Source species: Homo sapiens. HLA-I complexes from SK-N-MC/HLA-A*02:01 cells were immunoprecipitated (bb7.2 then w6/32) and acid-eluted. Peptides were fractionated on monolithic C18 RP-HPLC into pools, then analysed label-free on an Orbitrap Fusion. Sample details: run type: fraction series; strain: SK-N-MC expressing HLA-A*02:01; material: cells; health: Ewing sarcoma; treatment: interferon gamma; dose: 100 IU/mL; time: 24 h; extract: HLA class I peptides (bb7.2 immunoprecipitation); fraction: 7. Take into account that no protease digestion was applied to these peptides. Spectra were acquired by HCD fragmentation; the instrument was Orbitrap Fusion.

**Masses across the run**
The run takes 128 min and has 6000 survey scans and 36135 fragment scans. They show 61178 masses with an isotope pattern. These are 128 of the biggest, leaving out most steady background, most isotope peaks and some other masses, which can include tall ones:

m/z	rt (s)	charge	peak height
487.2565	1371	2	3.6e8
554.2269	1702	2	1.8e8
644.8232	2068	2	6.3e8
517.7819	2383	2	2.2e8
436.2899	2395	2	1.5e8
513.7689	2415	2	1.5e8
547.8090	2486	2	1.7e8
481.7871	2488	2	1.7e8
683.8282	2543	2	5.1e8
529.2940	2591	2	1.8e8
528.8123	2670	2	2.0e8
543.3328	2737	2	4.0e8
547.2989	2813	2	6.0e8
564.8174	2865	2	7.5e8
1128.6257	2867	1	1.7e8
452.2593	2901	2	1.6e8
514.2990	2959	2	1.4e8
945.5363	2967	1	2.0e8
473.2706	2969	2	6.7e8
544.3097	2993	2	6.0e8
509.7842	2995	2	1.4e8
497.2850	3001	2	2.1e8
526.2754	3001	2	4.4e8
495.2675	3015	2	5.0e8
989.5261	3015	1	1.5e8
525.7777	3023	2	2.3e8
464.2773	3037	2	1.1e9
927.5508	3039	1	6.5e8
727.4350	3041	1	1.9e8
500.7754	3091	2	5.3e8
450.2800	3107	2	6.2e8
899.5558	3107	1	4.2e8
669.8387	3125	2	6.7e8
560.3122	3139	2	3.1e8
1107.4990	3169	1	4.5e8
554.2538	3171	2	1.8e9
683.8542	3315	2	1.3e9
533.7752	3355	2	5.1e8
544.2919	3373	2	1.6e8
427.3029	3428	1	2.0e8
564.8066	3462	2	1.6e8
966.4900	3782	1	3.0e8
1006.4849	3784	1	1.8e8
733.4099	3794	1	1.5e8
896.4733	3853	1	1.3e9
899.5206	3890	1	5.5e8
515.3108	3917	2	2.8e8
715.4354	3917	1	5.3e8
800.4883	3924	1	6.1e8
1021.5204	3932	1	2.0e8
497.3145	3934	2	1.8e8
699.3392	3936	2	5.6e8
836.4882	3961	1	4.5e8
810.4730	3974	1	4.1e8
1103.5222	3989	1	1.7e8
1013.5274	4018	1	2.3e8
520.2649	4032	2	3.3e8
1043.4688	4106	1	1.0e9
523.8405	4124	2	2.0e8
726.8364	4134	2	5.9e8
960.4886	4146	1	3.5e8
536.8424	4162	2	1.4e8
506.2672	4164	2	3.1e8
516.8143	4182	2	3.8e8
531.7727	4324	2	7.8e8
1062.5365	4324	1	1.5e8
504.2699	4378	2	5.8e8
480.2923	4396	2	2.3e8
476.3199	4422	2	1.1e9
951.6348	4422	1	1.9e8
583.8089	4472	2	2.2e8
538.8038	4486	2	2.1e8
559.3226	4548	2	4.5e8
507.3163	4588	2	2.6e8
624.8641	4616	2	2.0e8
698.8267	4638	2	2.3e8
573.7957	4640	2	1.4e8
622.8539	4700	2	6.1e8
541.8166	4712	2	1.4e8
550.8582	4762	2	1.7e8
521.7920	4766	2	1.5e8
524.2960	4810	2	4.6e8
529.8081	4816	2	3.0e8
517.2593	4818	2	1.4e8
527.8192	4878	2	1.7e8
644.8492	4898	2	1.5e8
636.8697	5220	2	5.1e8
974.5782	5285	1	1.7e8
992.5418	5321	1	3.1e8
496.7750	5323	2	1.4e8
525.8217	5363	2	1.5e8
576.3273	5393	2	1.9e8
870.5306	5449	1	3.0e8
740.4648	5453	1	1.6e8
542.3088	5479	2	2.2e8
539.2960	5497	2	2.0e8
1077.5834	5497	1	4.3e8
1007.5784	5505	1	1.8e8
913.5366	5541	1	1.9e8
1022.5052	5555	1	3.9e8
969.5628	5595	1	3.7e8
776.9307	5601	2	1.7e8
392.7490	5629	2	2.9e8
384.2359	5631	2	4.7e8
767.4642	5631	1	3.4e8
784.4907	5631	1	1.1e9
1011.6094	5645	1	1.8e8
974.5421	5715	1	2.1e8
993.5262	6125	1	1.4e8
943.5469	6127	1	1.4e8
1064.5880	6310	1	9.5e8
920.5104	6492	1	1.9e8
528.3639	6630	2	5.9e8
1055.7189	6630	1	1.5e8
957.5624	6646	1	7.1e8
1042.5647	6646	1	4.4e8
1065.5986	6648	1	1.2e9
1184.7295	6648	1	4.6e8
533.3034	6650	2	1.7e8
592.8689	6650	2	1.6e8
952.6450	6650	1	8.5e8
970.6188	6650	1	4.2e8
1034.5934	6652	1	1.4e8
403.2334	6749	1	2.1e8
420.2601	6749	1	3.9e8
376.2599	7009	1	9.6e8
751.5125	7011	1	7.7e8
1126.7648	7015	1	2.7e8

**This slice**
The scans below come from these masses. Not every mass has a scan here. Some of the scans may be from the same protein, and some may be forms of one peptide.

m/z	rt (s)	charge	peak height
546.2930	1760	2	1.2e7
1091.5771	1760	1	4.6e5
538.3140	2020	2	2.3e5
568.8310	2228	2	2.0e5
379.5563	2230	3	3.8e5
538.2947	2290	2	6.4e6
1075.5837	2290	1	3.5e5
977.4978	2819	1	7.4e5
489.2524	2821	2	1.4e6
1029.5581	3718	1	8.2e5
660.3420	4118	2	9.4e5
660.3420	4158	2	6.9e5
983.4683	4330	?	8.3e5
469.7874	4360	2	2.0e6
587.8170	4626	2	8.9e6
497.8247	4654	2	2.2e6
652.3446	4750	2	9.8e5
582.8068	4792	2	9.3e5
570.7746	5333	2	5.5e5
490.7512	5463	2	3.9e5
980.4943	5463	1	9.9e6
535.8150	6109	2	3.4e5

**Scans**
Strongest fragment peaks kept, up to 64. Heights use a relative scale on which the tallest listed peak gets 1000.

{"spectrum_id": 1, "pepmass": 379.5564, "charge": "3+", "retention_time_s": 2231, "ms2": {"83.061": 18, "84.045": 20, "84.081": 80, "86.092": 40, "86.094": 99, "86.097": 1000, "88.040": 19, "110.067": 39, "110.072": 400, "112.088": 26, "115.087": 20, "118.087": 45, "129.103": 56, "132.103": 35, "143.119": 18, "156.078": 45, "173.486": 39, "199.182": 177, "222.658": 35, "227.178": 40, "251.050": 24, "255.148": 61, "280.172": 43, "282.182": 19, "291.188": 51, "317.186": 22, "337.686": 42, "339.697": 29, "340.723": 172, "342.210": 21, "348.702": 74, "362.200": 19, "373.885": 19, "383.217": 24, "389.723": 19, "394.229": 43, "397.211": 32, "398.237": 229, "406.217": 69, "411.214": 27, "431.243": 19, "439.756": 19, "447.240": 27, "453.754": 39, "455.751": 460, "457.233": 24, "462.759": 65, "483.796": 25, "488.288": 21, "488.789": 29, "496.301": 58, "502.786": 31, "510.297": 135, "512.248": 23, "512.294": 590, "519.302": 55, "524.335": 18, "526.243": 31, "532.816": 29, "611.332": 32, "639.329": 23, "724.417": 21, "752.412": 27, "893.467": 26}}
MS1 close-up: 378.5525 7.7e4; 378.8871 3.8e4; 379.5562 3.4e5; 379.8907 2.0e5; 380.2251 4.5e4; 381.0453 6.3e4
Peaks accounted for: 118.087 y1+ | 255.148 y2+ | 524.335 y4+ | 340.723 y5++ | 398.237 y6++ | 455.751 y7++ | 512.294 y8++ | 227.178 b2+ | 342.210 b3+ | 457.233 b4+ | 510.297 b8++ | 389.723 y6-NH3++ | 893.467 y7-NH3+ | 447.240 y7-NH3++ | 752.412 b6-NH3+ | 199.182 a2+ | 373.885 precursor-NH3+++ | 86.097 imm(L/I) | 88.040 imm(D) | 110.072 imm(H) | 112.088 imm(R-NH3)
Suggested sequence: LIDDRRIHV, confident, 99%
Source protein: Peptidyl-prolyl cis-trans isomerase-like 4 (PPIL4, Q8WUA2)

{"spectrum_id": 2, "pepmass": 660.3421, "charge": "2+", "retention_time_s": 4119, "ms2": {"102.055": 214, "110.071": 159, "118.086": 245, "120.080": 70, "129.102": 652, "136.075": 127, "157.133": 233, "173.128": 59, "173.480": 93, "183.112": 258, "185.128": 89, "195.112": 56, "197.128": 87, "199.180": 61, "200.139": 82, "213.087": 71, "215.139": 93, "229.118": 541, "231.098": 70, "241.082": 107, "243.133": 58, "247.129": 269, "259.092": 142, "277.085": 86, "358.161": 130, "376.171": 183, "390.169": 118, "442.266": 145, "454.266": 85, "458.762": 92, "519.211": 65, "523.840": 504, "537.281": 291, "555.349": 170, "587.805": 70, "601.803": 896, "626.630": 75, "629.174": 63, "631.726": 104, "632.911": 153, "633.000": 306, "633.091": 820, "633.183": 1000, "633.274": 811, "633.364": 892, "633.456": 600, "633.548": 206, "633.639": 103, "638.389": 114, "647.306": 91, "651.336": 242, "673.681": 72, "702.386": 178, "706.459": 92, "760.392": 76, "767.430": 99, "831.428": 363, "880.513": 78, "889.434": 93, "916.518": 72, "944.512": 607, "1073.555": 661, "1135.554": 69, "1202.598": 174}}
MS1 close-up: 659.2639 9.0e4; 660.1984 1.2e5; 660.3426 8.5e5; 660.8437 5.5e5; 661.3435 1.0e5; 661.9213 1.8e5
Peaks accounted for: 118.086 y1+ | 247.129 y2+ | 376.171 y3+ | 1135.554 y9+ | 185.128 b2+ | 442.266 b4+ | 555.349 b5+ | 702.386 b6+ | 831.428 b7+ | 944.512 b8+ | 1073.555 b9+ | 537.281 b9++ | 1202.598 b10+ | 601.803 b10++ | 229.118 y2-H2O+ | 358.161 y3-H2O+ | 638.389 b6-CH4SO+ | 767.430 b7-CH4SO+ | 880.513 b8-CH4SO+ | 157.133 a2+ | 916.518 a8+ | 651.336 precursor-H2O++ | 390.169 int(ELM[+15.9949]) | 519.211 int(ELM[+15.9949]E) | 102.055 imm(E)
Suggested sequence: ALKELM[+15.9949]EIEEV, confident, 99%
Source protein: Origin recognition complex subunit 4 (ORC4, O43929)

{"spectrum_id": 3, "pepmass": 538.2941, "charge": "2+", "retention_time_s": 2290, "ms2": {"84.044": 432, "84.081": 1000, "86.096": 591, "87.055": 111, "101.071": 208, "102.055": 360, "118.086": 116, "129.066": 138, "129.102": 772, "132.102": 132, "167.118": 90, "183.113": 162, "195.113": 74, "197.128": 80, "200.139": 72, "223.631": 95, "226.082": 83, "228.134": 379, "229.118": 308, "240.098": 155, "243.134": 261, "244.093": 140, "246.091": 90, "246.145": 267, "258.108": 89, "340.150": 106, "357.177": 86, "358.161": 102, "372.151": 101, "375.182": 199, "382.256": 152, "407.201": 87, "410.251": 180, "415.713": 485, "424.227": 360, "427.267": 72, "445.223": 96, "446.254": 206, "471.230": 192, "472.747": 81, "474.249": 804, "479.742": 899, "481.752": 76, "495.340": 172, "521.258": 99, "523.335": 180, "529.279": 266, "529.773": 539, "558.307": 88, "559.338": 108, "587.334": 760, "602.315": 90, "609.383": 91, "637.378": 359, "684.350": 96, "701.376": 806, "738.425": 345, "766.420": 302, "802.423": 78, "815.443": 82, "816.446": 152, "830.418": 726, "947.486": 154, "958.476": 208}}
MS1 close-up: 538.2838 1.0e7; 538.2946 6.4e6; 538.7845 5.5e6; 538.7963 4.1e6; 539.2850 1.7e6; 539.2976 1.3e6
Peaks accounted for: 132.102 y1+ | 816.446 y7+ | 947.486 y8+ | 474.249 y8++ | 445.223 b4+ | 815.443 b7+ | 472.747 b8++ | 243.134 y2-H2O+ | 84.044 imm(E-H2O) | 84.081 imm(K-NH3) | 86.096 imm(L/I) | 87.055 imm(N) | 102.055 imm(E)
Suggested sequence: KMNAKLEEL, confident, 98%
Source protein: Chromosome-associated kinesin KIF4A (KIF4A, O95239)
Probably mixed in: RM[+15.9949]AVLNEQV (2+), giving 118.086 y1+ | 246.145 y2+ | 375.182 b3+ | 587.334 b5+ | 602.315 y5+ | 701.376 b6+ | 830.418 b7+ | 958.476 b8+

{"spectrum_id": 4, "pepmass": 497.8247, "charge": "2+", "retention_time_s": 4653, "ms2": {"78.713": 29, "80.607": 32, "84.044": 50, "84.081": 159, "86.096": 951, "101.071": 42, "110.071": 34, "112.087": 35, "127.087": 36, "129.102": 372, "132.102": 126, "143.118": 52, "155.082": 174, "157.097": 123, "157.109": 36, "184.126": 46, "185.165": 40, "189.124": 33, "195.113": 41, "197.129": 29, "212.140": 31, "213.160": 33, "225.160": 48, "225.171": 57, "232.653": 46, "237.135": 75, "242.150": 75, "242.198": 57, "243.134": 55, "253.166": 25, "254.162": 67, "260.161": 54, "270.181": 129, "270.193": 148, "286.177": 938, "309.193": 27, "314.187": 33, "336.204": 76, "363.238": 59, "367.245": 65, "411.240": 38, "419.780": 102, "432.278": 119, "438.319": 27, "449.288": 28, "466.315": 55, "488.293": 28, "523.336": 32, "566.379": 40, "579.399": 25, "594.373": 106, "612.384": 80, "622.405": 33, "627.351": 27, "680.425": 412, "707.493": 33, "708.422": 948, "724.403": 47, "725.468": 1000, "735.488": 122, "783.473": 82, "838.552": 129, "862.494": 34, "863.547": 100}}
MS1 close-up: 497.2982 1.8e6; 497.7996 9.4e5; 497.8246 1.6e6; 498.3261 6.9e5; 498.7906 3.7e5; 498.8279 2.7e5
Peaks accounted for: 132.102 y1+ | 260.161 y2+ | 725.468 y6+ | 363.238 y6++ | 838.552 y7+ | 419.780 y7++ | 157.097 b2+ | 270.181 b3+ | 523.336 b5+ | 622.405 b6+ | 735.488 b7+ | 863.547 b8+ | 432.278 b8++ | 242.150 y2-H2O+ | 243.134 y2-NH3+ | 253.166 b5-H2O++ | 129.102 a2+ | 707.493 a7+ | 185.165 int(VI-CO) | 213.160 int(VI) | 254.162 int(PR) | 466.315 int(VIPR) | 594.373 int(PRVIQ) | 84.044 imm(Q-NH3) | 86.096 imm(L/I) | 101.071 imm(Q) | 112.087 imm(R-NH3)
Suggested sequence: GVIPRVIQL, confident, 98%
Source protein: Chromosome-associated kinesin KIF4A (KIF4A, O95239)
Probably mixed in: RLPPPFPGL (2+), giving 189.124 y2+ | 270.193 b2+ | 286.177 y3+ | 367.245 b3+ | 627.351 y6+ | 708.422 b6+ | 724.403 y7+ | 862.494 b8+

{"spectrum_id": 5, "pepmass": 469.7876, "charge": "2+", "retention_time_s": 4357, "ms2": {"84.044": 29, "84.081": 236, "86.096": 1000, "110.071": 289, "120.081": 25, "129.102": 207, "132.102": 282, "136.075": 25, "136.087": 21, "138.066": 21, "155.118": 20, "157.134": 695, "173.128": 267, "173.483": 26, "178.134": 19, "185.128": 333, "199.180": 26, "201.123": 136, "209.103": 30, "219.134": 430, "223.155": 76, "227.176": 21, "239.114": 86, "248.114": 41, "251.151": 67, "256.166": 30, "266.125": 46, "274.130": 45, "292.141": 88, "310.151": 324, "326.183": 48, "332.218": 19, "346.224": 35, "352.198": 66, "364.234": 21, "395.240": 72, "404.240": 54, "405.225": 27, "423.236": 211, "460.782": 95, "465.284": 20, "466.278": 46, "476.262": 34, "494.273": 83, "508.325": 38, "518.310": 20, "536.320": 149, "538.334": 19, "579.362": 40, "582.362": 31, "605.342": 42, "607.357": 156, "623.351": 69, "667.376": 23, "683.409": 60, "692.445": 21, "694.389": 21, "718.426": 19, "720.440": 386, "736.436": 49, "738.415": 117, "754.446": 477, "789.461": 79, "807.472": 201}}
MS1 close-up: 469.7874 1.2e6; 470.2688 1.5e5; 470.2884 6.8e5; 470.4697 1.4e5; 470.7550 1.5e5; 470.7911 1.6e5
Peaks accounted for: 132.102 y1+ | 219.134 y2+ | 332.218 y3+ | 582.362 y5+ | 683.409 y6+ | 754.446 y7+ | 185.128 b2+ | 256.166 b3+ | 494.273 b5+ | 607.357 b6+ | 720.440 b7+ | 807.472 b8+ | 404.240 b8++ | 201.123 y2-H2O+ | 736.436 y7-H2O+ | 476.262 b5-H2O+ | 789.461 b8-H2O+ | 157.134 a2+ | 466.278 a5+ | 579.362 a6+ | 692.445 a7+ | 460.782 precursor-H2O++ | 199.180 int(IL-CO) | 223.155 int(HI-CO) | 227.176 int(IL) | 239.114 int(TH) | 251.151 int(HI) | 292.141 int(ATH-H2O) | 310.151 int(ATH) | 352.198 int(THI) | 364.234 int(HIL) | 423.236 int(LATH) | 465.284 int(THIL) | 86.096 imm(L/I) | 110.071 imm(H)
Suggested sequence: ALATHILSL, confident, 99%
Source protein: A-kinase anchor protein 11 (AKAP11, Q9UKA4)
Probably mixed in: SLAELVHAV (2+), giving 326.183 y3+ | 538.334 y5+ | 667.376 y6+ | 738.415 y7+

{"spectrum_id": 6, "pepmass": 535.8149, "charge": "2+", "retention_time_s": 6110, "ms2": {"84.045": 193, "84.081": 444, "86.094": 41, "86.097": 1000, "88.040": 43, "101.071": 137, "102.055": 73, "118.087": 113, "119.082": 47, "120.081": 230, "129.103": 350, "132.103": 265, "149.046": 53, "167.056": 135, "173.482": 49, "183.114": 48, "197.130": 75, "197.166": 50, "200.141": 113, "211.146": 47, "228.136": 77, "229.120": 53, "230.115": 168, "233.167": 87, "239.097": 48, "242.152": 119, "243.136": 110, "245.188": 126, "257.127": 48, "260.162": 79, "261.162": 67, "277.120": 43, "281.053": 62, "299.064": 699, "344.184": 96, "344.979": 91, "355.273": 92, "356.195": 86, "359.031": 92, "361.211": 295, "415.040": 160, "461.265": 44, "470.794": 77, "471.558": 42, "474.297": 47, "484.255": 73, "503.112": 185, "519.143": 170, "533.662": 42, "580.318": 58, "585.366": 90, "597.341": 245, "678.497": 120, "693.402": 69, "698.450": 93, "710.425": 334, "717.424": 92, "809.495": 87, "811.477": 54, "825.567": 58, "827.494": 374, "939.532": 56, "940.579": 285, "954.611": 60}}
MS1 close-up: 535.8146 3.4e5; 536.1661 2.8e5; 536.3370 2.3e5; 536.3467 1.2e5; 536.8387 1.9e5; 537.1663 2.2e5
Peaks accounted for: 132.103 y1+ | 260.162 y2+ | 361.211 y3+ | 474.297 y4+ | 228.136 b2+ | 356.195 b3+ | 484.255 b4+ | 597.341 b5+ | 710.425 b6+ | 811.477 b7+ | 939.532 b8+ | 242.152 y2-H2O+ | 243.136 y2-NH3+ | 344.184 y3-NH3+ | 580.318 b5-NH3+ | 693.402 b6-NH3+ | 200.141 a2+ | 84.045 imm(Q-NH3) | 86.097 imm(L/I) | 101.071 imm(Q)
Suggested sequence: NLQQLITQL, confident, 99%
Source protein: Chromosome-associated kinesin KIF4A (KIF4A, O95239) (or a close relative)
Probably mixed in: KLTEILELL (2+), giving 245.188 y2+ | 585.366 b5+ | 698.450 b6+ | 827.494 b7+ | 940.579 b8+

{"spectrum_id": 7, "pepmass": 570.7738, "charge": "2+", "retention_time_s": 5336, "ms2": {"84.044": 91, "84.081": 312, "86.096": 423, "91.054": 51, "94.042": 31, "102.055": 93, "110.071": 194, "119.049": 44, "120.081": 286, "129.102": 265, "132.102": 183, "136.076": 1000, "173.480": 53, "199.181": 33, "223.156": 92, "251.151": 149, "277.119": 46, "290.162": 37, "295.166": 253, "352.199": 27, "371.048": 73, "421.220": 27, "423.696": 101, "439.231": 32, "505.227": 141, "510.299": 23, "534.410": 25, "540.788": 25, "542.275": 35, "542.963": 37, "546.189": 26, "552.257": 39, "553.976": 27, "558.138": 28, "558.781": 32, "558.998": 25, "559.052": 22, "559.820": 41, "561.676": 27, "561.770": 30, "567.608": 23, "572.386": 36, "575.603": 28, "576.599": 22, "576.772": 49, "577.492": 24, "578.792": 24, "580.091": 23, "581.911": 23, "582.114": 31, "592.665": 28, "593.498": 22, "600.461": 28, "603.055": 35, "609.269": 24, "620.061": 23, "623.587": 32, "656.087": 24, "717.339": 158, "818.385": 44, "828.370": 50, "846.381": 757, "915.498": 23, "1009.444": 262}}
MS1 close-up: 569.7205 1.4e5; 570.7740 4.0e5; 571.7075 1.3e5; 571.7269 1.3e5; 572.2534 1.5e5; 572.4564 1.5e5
Peaks accounted for: 132.102 y1+ | 295.166 y2+ | 251.151 b2+ | 352.199 b3+ | 439.231 b4+ | 717.339 b6+ | 846.381 b7+ | 423.696 b7++ | 1009.444 b8+ | 505.227 b8++ | 421.220 b4-H2O+ | 552.257 b5-H2O+ | 828.370 b7-H2O+ | 223.156 a2+ | 818.385 a7+ | 561.770 precursor-H2O++ | 277.119 int(FE) | 84.044 imm(E-H2O) | 86.096 imm(L/I) | 102.055 imm(E) | 110.071 imm(H) | 120.081 imm(F) | 136.076 imm(Y)
Suggested sequence: HLTSMFEYL, confident, 99%
Source protein: Cyclin-dependent kinase 9 (CDK9, P50750)

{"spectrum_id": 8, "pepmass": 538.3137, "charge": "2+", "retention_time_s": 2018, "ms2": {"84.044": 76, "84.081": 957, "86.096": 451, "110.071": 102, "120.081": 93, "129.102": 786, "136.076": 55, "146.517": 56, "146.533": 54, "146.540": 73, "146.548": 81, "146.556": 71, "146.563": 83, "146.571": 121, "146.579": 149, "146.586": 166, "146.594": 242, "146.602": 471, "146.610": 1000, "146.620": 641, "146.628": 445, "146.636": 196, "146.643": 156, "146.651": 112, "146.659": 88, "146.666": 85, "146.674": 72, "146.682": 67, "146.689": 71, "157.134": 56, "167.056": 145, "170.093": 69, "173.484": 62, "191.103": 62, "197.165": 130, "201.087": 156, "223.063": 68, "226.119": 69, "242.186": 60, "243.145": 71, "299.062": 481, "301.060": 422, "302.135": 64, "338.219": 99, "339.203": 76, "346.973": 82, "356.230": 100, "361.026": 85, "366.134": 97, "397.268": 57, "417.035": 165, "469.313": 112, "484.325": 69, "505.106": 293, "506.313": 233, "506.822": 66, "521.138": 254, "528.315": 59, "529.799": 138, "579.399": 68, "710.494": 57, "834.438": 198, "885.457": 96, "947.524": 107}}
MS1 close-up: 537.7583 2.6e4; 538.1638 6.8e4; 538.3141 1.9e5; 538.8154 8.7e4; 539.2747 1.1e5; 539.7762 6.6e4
Peaks accounted for: 366.134 y3+ | 834.438 y7+ | 947.524 y8+ | 242.186 b2+ | 356.230 b3+ | 484.325 b4+ | 710.494 b6+ | 201.087 y2-H2O+ | 302.135 y3-CH4SO+ | 338.219 b3-H2O+ | 339.203 b3-NH3+ | 579.399 b5-H2O+ | 506.313 precursor-CH4SO++ | 529.799 precursor-NH3++ | 84.044 imm(E-H2O) | 84.081 imm(K-NH3) | 86.096 imm(L/I)
Suggested sequence: KINKIIM[+15.9949]EA, probable, 90%
Source protein: DNA polymerase kappa (POLK, Q9UBT6)

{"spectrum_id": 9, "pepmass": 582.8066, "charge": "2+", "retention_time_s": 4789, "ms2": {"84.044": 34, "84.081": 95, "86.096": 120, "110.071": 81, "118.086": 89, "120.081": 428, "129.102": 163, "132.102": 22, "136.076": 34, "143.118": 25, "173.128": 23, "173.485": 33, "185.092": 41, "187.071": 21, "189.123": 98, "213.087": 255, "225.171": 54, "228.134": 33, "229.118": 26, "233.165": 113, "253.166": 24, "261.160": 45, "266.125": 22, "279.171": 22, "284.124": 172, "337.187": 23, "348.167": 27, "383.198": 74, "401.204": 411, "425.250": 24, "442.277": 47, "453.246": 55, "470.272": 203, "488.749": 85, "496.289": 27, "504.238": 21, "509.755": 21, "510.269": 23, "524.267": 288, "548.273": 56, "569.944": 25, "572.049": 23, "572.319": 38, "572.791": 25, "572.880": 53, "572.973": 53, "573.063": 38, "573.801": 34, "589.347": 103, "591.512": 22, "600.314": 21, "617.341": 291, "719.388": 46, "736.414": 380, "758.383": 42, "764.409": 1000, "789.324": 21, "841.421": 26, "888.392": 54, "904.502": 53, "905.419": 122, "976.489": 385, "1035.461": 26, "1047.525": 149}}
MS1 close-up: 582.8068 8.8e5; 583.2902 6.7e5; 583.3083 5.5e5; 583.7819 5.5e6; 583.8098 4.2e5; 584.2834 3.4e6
Peaks accounted for: 118.086 y1+ | 189.123 y2+ | 401.204 y4+ | 548.273 y5+ | 470.272 b4+ | 617.341 b5+ | 764.409 b6+ | 976.489 b8+ | 488.749 b8++ | 1047.525 b9+ | 524.267 b9++ | 253.166 b2-NH3+ | 453.246 b4-NH3+ | 600.314 b5-NH3+ | 442.277 a4+ | 589.347 a5+ | 736.414 a6+ | 573.801 precursor-H2O++ | 185.092 int(PD-CO) | 187.071 int(DA) | 213.087 int(PD) | 284.124 int(PDA) | 84.044 imm(E-H2O) | 86.096 imm(L/I) | 120.081 imm(F)
Suggested sequence: RIAEFFPDAV, confident, 99%
Source protein: ER membrane protein complex subunit 9 (EMC9, Q9Y3B6)

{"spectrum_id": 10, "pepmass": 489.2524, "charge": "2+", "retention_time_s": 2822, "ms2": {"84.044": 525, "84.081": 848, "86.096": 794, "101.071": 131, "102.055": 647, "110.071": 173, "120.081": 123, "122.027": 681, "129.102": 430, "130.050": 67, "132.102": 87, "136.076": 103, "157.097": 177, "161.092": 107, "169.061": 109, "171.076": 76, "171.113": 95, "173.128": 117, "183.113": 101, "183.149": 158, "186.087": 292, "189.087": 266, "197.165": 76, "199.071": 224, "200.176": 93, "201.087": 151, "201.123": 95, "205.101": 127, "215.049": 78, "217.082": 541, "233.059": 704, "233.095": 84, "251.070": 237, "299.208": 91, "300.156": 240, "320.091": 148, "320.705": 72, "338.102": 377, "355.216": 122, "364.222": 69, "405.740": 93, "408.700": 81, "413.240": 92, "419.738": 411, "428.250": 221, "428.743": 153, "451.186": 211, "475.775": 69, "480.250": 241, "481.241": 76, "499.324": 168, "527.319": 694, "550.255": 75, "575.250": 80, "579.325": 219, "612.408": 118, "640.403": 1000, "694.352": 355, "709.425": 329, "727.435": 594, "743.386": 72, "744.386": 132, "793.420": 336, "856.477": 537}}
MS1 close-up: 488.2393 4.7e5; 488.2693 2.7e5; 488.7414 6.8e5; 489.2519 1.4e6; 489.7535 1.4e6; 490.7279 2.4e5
Peaks accounted for: 122.027 y1+ | 251.070 y2+ | 338.102 y3+ | 451.186 y4+ | 550.255 y5+ | 299.208 b3+ | 428.250 b4+ | 527.319 b5+ | 640.403 b6+ | 320.705 b6++ | 727.435 b7+ | 364.222 b7++ | 856.477 b8+ | 428.743 b8++ | 233.059 y2-H2O+ | 320.091 y3-H2O+ | 709.425 b7-H2O+ | 355.216 b7-H2O++ | 419.738 b8-H2O++ | 200.176 a2+ | 499.324 a5+ | 612.408 a6+ | 480.250 precursor-H2O++ | 171.113 int(VA) | 173.128 int(LS-CO) | 183.113 int(LS-H2O) | 189.087 int(SE-CO) | 199.071 int(SE-H2O) | 201.087 int(AE) | 201.123 int(LS) | 217.082 int(SE) | 300.156 int(VAE) | 413.240 int(AEVL) | 84.044 imm(E-H2O) | 84.081 imm(K-NH3) | 86.096 imm(L/I) | 102.055 imm(E)
Suggested sequence: KVAEVLSEC, confident, 99%
Source protein: Short transient receptor potential channel 4-associated protein (TRPC4AP, Q8TEL6)

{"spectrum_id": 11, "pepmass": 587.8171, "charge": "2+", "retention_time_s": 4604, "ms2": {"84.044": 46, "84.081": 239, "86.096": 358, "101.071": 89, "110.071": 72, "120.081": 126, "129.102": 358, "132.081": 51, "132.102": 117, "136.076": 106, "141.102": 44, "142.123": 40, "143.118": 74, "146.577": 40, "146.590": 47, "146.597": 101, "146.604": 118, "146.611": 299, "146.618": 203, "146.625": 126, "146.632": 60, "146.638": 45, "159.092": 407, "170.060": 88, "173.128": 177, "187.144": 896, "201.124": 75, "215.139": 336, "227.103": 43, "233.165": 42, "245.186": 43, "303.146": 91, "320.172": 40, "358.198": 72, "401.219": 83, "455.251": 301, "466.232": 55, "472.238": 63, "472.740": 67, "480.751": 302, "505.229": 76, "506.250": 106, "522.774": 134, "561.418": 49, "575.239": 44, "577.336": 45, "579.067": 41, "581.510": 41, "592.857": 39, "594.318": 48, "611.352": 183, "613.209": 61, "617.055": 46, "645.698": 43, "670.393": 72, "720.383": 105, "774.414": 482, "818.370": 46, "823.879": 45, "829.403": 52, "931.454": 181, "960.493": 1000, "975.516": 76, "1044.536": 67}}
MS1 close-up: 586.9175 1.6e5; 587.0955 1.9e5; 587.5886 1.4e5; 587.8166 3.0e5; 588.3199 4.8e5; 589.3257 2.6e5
Peaks accounted for: 132.102 y1+ | 358.198 y3+ | 455.251 y4+ | 611.352 y5+ | 774.414 y6+ | 960.493 y7+ | 480.751 y7++ | 215.139 b2+ | 401.219 b3+ | 720.383 b5+ | 472.238 y7-NH3++ | 187.144 a2+ | 227.103 int(PE) | 320.172 int(YR) | 506.250 int(WYR) | 84.044 imm(E-H2O) | 86.096 imm(L/I) | 136.076 imm(Y) | 159.092 imm(W) | 472.740 y7-NH3++ M+1
Suggested sequence: TLWYRPPEL, confident, 99%
Source protein: Cyclin-dependent kinase 12 (CDK12, Q9NYV4) (or a close relative)
Probably mixed in: SLMEDKNLLL (2+), giving 201.124 b2+ | 245.186 y2+ | 818.370 b7+ | 931.454 b8+ | 975.516 y8+ | 1044.536 b9+

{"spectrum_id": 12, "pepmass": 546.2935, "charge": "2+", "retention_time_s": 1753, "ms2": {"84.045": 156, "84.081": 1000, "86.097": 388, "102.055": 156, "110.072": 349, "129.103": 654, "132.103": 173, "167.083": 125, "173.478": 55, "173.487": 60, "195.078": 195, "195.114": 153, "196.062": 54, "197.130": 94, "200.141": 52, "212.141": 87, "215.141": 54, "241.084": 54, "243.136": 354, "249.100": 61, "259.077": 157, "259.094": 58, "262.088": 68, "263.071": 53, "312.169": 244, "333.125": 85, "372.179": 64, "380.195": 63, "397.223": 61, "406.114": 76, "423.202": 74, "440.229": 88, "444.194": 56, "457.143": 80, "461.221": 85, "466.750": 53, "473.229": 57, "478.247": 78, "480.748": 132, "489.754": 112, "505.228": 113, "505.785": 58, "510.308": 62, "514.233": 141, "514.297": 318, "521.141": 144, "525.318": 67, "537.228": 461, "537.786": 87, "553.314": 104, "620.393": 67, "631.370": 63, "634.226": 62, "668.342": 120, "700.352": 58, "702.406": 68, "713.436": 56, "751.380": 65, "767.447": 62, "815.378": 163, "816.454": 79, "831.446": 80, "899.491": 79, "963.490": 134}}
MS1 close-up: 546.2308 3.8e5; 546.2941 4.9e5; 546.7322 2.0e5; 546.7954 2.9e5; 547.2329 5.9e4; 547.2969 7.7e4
Relative to scan 3, the neutral mass is about 16.00 Da heavier. Shared peaks include scan 3's y1+ and y7+. Shifted by that mass, divided by the ion's charge: that scan's b4+ to 461.221, b7+ to 831.446, b8++ to 480.748, y8+ to 963.490.
Peaks accounted for: 132.103 y1+ | 631.370 y5+ | 816.454 y7+ | 963.490 y8+ | 461.221 b4+ | 702.406 b6+ | 831.446 b7+ | 480.748 b8++ | 243.136 y2-H2O+ | 372.179 y3-H2O+ | 899.491 y8-CH4SO+ | 212.141 b2-CH4SO+ | 397.223 b4-CH4SO+ | 444.194 b4-NH3+ | 525.318 b5-CH4SO+ | 767.447 b7-CH4SO+ | 514.297 precursor-CH4SO++ | 537.786 precursor-NH3++ | 333.125 int(M[+15.9949]NA) | 84.045 imm(E-H2O) | 84.081 imm(K-NH3) | 86.097 imm(L/I) | 102.055 imm(E)
Suggested sequence: KM[+15.9949]NAKLEEL, confident, 99%
Source protein: Chromosome-associated kinesin KIF4A (KIF4A, O95239)

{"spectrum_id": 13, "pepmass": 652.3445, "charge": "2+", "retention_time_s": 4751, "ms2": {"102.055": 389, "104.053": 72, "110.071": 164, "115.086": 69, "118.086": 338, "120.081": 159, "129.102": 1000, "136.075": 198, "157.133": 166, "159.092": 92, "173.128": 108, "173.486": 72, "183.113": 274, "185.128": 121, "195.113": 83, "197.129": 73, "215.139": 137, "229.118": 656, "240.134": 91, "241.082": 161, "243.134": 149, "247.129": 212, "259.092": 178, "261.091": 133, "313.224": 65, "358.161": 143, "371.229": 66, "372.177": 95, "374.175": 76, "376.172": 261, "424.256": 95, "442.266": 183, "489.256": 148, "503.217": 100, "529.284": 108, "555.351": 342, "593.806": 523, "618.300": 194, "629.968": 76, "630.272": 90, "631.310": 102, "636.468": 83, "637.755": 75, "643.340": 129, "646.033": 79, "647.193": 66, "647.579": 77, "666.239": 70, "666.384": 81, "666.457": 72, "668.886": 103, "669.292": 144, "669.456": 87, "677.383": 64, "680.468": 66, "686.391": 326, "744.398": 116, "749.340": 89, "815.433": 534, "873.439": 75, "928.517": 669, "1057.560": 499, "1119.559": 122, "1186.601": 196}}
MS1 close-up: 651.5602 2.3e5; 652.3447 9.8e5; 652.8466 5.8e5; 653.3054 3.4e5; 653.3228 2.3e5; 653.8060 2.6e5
Compared with scan 2, the neutral mass is about 16.00 Da lighter. The peaks in common include scan 2's b2+, b4+, b5+, y1+, y2+ and y3+. Moved by the same mass, divided by the ion's charge: that scan's b6+ to 686.391, b7+ to 815.433, b8+ to 928.517, b9+ to 1057.560, b9++ to 529.284.
Peaks accounted for: 118.086 y1+ | 247.129 y2+ | 376.172 y3+ | 489.256 y4+ | 618.300 y5+ | 749.340 y6+ | 1119.559 y9+ | 185.128 b2+ | 313.224 b3+ | 442.266 b4+ | 555.351 b5+ | 686.391 b6+ | 815.433 b7+ | 928.517 b8+ | 1057.560 b9+ | 529.284 b9++ | 1186.601 b10+ | 593.806 b10++ | 229.118 y2-H2O+ | 358.161 y3-H2O+ | 424.256 b4-H2O+ | 157.133 a2+ | 643.340 precursor-H2O++ | 215.139 int(EL-CO) | 241.082 int(EE-H2O) | 243.134 int(EL) | 259.092 int(EE) | 261.091 int(ME) | 371.229 int(LKE) | 372.177 int(EIE) | 374.175 int(ELM) | 503.217 int(ELME) | 102.055 imm(E) | 104.053 imm(M)
Suggested sequence: ALKELMEIEEV, confident, 99%
Source protein: Origin recognition complex subunit 4 (ORC4, O43929)

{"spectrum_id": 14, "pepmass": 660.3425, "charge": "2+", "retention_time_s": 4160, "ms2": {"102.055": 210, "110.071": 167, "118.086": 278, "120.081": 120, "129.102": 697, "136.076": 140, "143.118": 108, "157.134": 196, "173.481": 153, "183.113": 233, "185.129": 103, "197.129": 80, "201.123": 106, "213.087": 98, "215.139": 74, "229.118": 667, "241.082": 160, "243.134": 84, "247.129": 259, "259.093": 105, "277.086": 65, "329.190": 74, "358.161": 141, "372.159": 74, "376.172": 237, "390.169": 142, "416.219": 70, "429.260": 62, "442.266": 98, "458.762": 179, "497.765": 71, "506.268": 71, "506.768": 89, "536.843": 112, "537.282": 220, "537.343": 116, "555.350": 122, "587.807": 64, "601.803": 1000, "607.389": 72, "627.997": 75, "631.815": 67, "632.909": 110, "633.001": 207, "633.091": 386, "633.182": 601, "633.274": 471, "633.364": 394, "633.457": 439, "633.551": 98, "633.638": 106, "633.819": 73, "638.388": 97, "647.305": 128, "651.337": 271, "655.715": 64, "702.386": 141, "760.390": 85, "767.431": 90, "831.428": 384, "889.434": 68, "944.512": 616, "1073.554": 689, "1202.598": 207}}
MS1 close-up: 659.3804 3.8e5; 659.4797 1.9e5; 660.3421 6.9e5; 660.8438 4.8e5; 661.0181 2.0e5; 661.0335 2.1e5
Same precursor as scan 2. Shared peaks include scan 2's b8+, b9+, b9++, b10+, b10++, y1+, y2+ and y3+.
Peaks accounted for: 118.086 y1+ | 247.129 y2+ | 376.172 y3+ | 185.129 b2+ | 442.266 b4+ | 555.350 b5+ | 702.386 b6+ | 831.428 b7+ | 416.219 b7++ | 944.512 b8+ | 1073.554 b9+ | 537.282 b9++ | 1202.598 b10+ | 601.803 b10++ | 229.118 y2-H2O+ | 358.161 y3-H2O+ | 537.343 b5-H2O+ | 638.388 b6-CH4SO+ | 767.431 b7-CH4SO+ | 157.134 a2+ | 651.337 precursor-H2O++ | 215.139 int(EL-CO) | 241.082 int(EE-H2O) | 243.134 int(EL) | 259.093 int(EE) | 277.086 int(M[+15.9949]E) | 372.159 int(ELM[+15.9949]-H2O) | 390.169 int(ELM[+15.9949]) | 102.055 imm(E)
Suggested sequence: ALKELM[+15.9949]EIEEV, confident, 99%
Source protein: Origin recognition complex subunit 4 (ORC4, O43929)

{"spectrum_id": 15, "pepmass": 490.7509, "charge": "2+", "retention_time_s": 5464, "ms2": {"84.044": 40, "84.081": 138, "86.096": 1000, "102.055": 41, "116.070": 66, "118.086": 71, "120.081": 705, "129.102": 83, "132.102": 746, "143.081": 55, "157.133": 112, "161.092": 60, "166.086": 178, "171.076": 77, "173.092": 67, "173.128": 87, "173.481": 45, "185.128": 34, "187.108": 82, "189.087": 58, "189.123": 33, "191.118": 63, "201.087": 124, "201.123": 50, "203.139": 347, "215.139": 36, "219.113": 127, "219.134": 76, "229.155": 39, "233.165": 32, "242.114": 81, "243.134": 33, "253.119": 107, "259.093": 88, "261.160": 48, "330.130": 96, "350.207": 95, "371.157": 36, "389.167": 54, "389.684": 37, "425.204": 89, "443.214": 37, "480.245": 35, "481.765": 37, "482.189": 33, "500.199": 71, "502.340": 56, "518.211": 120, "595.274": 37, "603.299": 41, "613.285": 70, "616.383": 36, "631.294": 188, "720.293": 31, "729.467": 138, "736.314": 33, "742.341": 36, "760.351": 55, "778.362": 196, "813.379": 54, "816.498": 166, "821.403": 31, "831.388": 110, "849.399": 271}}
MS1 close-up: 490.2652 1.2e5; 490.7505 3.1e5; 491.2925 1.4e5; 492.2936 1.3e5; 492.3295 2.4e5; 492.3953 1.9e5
Peaks accounted for: 132.102 y1+ | 203.139 y2+ | 350.207 y3+ | 189.087 b2+ | 389.167 b4+ | 518.211 b5+ | 631.294 b6+ | 778.362 b7+ | 849.399 b8+ | 185.128 y2-H2O+ | 171.076 b2-H2O+ | 242.114 b3-H2O+ | 371.157 b4-H2O+ | 500.199 b5-H2O+ | 613.285 b6-H2O+ | 760.351 b7-H2O+ | 831.388 b8-H2O+ | 161.092 a2+ | 603.299 a6+ | 821.403 a8+ | 173.092 int(TA) | 191.118 int(FA-CO) | 201.087 int(AE) | 215.139 int(EI-CO) | 219.113 int(FA) | 233.165 int(IF-CO) | 243.134 int(EI) | 259.093 int(EE) | 261.160 int(IF) | 330.130 int(AEE) | 443.214 int(AEEI) | 84.044 imm(E-H2O) | 86.096 imm(L/I) | 102.055 imm(E) | 120.081 imm(F)
Suggested sequence: STAEEIFAI, confident, 99%
Source protein: DNA polymerase kappa (POLK, Q9UBT6)
Probably mixed in: KLFIGGLSF (2+), giving 166.086 y1+ | 253.119 y2+ | 480.245 y5+ | 502.340 b4+ | 616.383 b6+ | 729.467 b7+ | 816.498 b8+

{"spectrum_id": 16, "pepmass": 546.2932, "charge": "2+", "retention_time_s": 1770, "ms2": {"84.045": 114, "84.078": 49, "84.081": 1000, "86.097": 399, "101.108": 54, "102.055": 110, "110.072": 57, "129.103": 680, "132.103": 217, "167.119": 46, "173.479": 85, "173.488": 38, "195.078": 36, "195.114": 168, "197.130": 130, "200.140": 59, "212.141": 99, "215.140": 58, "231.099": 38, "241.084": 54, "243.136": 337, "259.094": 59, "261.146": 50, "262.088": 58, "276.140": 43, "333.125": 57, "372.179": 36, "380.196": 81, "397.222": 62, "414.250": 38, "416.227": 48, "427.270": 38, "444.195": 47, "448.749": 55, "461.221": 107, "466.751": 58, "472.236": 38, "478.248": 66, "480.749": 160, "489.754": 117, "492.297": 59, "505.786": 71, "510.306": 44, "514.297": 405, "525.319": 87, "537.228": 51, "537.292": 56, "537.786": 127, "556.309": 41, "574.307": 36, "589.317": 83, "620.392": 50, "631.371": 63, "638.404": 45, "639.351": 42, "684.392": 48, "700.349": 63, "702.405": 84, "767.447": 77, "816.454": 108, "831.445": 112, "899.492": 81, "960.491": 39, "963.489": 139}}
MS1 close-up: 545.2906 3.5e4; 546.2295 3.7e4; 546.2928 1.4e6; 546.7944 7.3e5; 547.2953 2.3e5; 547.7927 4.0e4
The same precursor as scan 12 and at about the same time. Recurring here: scan 12's b4+, b6+, b7+, b8++, y1+, y5+, y7+ and y8+.
Peaks accounted for: 132.103 y1+ | 261.146 y2+ | 631.371 y5+ | 816.454 y7+ | 963.489 y8+ | 276.140 b2+ | 461.221 b4+ | 589.317 b5+ | 702.405 b6+ | 831.445 b7+ | 416.227 b7++ | 960.491 b8+ | 480.749 b8++ | 243.136 y2-H2O+ | 372.179 y3-H2O+ | 899.492 y8-CH4SO+ | 212.141 b2-CH4SO+ | 397.222 b4-CH4SO+ | 444.195 b4-NH3+ | 525.319 b5-CH4SO+ | 638.404 b6-CH4SO+ | 684.392 b6-H2O+ | 767.447 b7-CH4SO+ | 472.236 b8-NH3++ | 101.108 a1+ | 514.297 precursor-CH4SO++ | 537.292 precursor-H2O++ | 537.786 precursor-NH3++ | 333.125 int(M[+15.9949]NA) | 427.270 int(NAKL) | 84.045 imm(E-H2O) | 84.081 imm(K-NH3) | 86.097 imm(L/I) | 102.055 imm(E)
Suggested sequence: KM[+15.9949]NAKLEEL, confident, 98%
Source protein: Chromosome-associated kinesin KIF4A (KIF4A, O95239)

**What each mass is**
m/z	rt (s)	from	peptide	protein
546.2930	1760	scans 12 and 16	KM[+15.9949]NAKLEEL	KIF4A
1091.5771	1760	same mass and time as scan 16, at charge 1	KM[+15.9949]NAKLEEL	KIF4A
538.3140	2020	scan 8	KINKIIM[+15.9949]EA	POLK
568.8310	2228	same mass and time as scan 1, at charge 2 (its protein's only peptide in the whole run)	LIDDRRIHV	PPIL4 (rests on one peptide)
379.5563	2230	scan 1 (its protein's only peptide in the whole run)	LIDDRRIHV	PPIL4 (rests on one peptide)
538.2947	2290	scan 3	KMNAKLEEL	KIF4A
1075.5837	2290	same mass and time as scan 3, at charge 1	KMNAKLEEL	KIF4A
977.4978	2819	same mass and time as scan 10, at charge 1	KVAEVLSEC	TRPC4AP
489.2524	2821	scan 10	KVAEVLSEC	TRPC4AP
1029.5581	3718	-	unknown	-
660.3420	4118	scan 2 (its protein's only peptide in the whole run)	ALKELM[+15.9949]EIEEV	ORC4 (rests on one peptide)
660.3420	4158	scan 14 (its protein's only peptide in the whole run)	ALKELM[+15.9949]EIEEV	ORC4 (rests on one peptide)
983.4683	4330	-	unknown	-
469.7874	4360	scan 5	ALATHILSL	AKAP11
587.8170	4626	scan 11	TLWYRPPEL	CDK12 (or a close relative)
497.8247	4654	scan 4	GVIPRVIQL	KIF4A
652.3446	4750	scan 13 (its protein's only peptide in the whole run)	ALKELMEIEEV	ORC4 (rests on one peptide)
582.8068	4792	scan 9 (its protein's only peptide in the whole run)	RIAEFFPDAV	EMC9 (rests on one peptide)
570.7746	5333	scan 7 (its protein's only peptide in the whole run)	HLTSMFEYL	CDK9 (rests on one peptide)
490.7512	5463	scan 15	STAEEIFAI	POLK
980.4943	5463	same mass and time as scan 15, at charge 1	STAEEIFAI	POLK
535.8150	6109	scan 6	NLQQLITQL	KIF4A (or a close relative)

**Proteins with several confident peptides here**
- Scans 3, 4, 6, 12 and 16: 3 peptides of Chromosome-associated kinesin KIF4A (KIF4A, O95239). These scans cover residues 113-121, 429-437 and 468-476 of its 1232 residues. 1 of the peptides could also come from a close relative.
- Scans 8 and 15: 2 peptides of DNA polymerase kappa (POLK, Q9UBT6). These scans cover residues 35-43 and 479-487 of its 870 residues.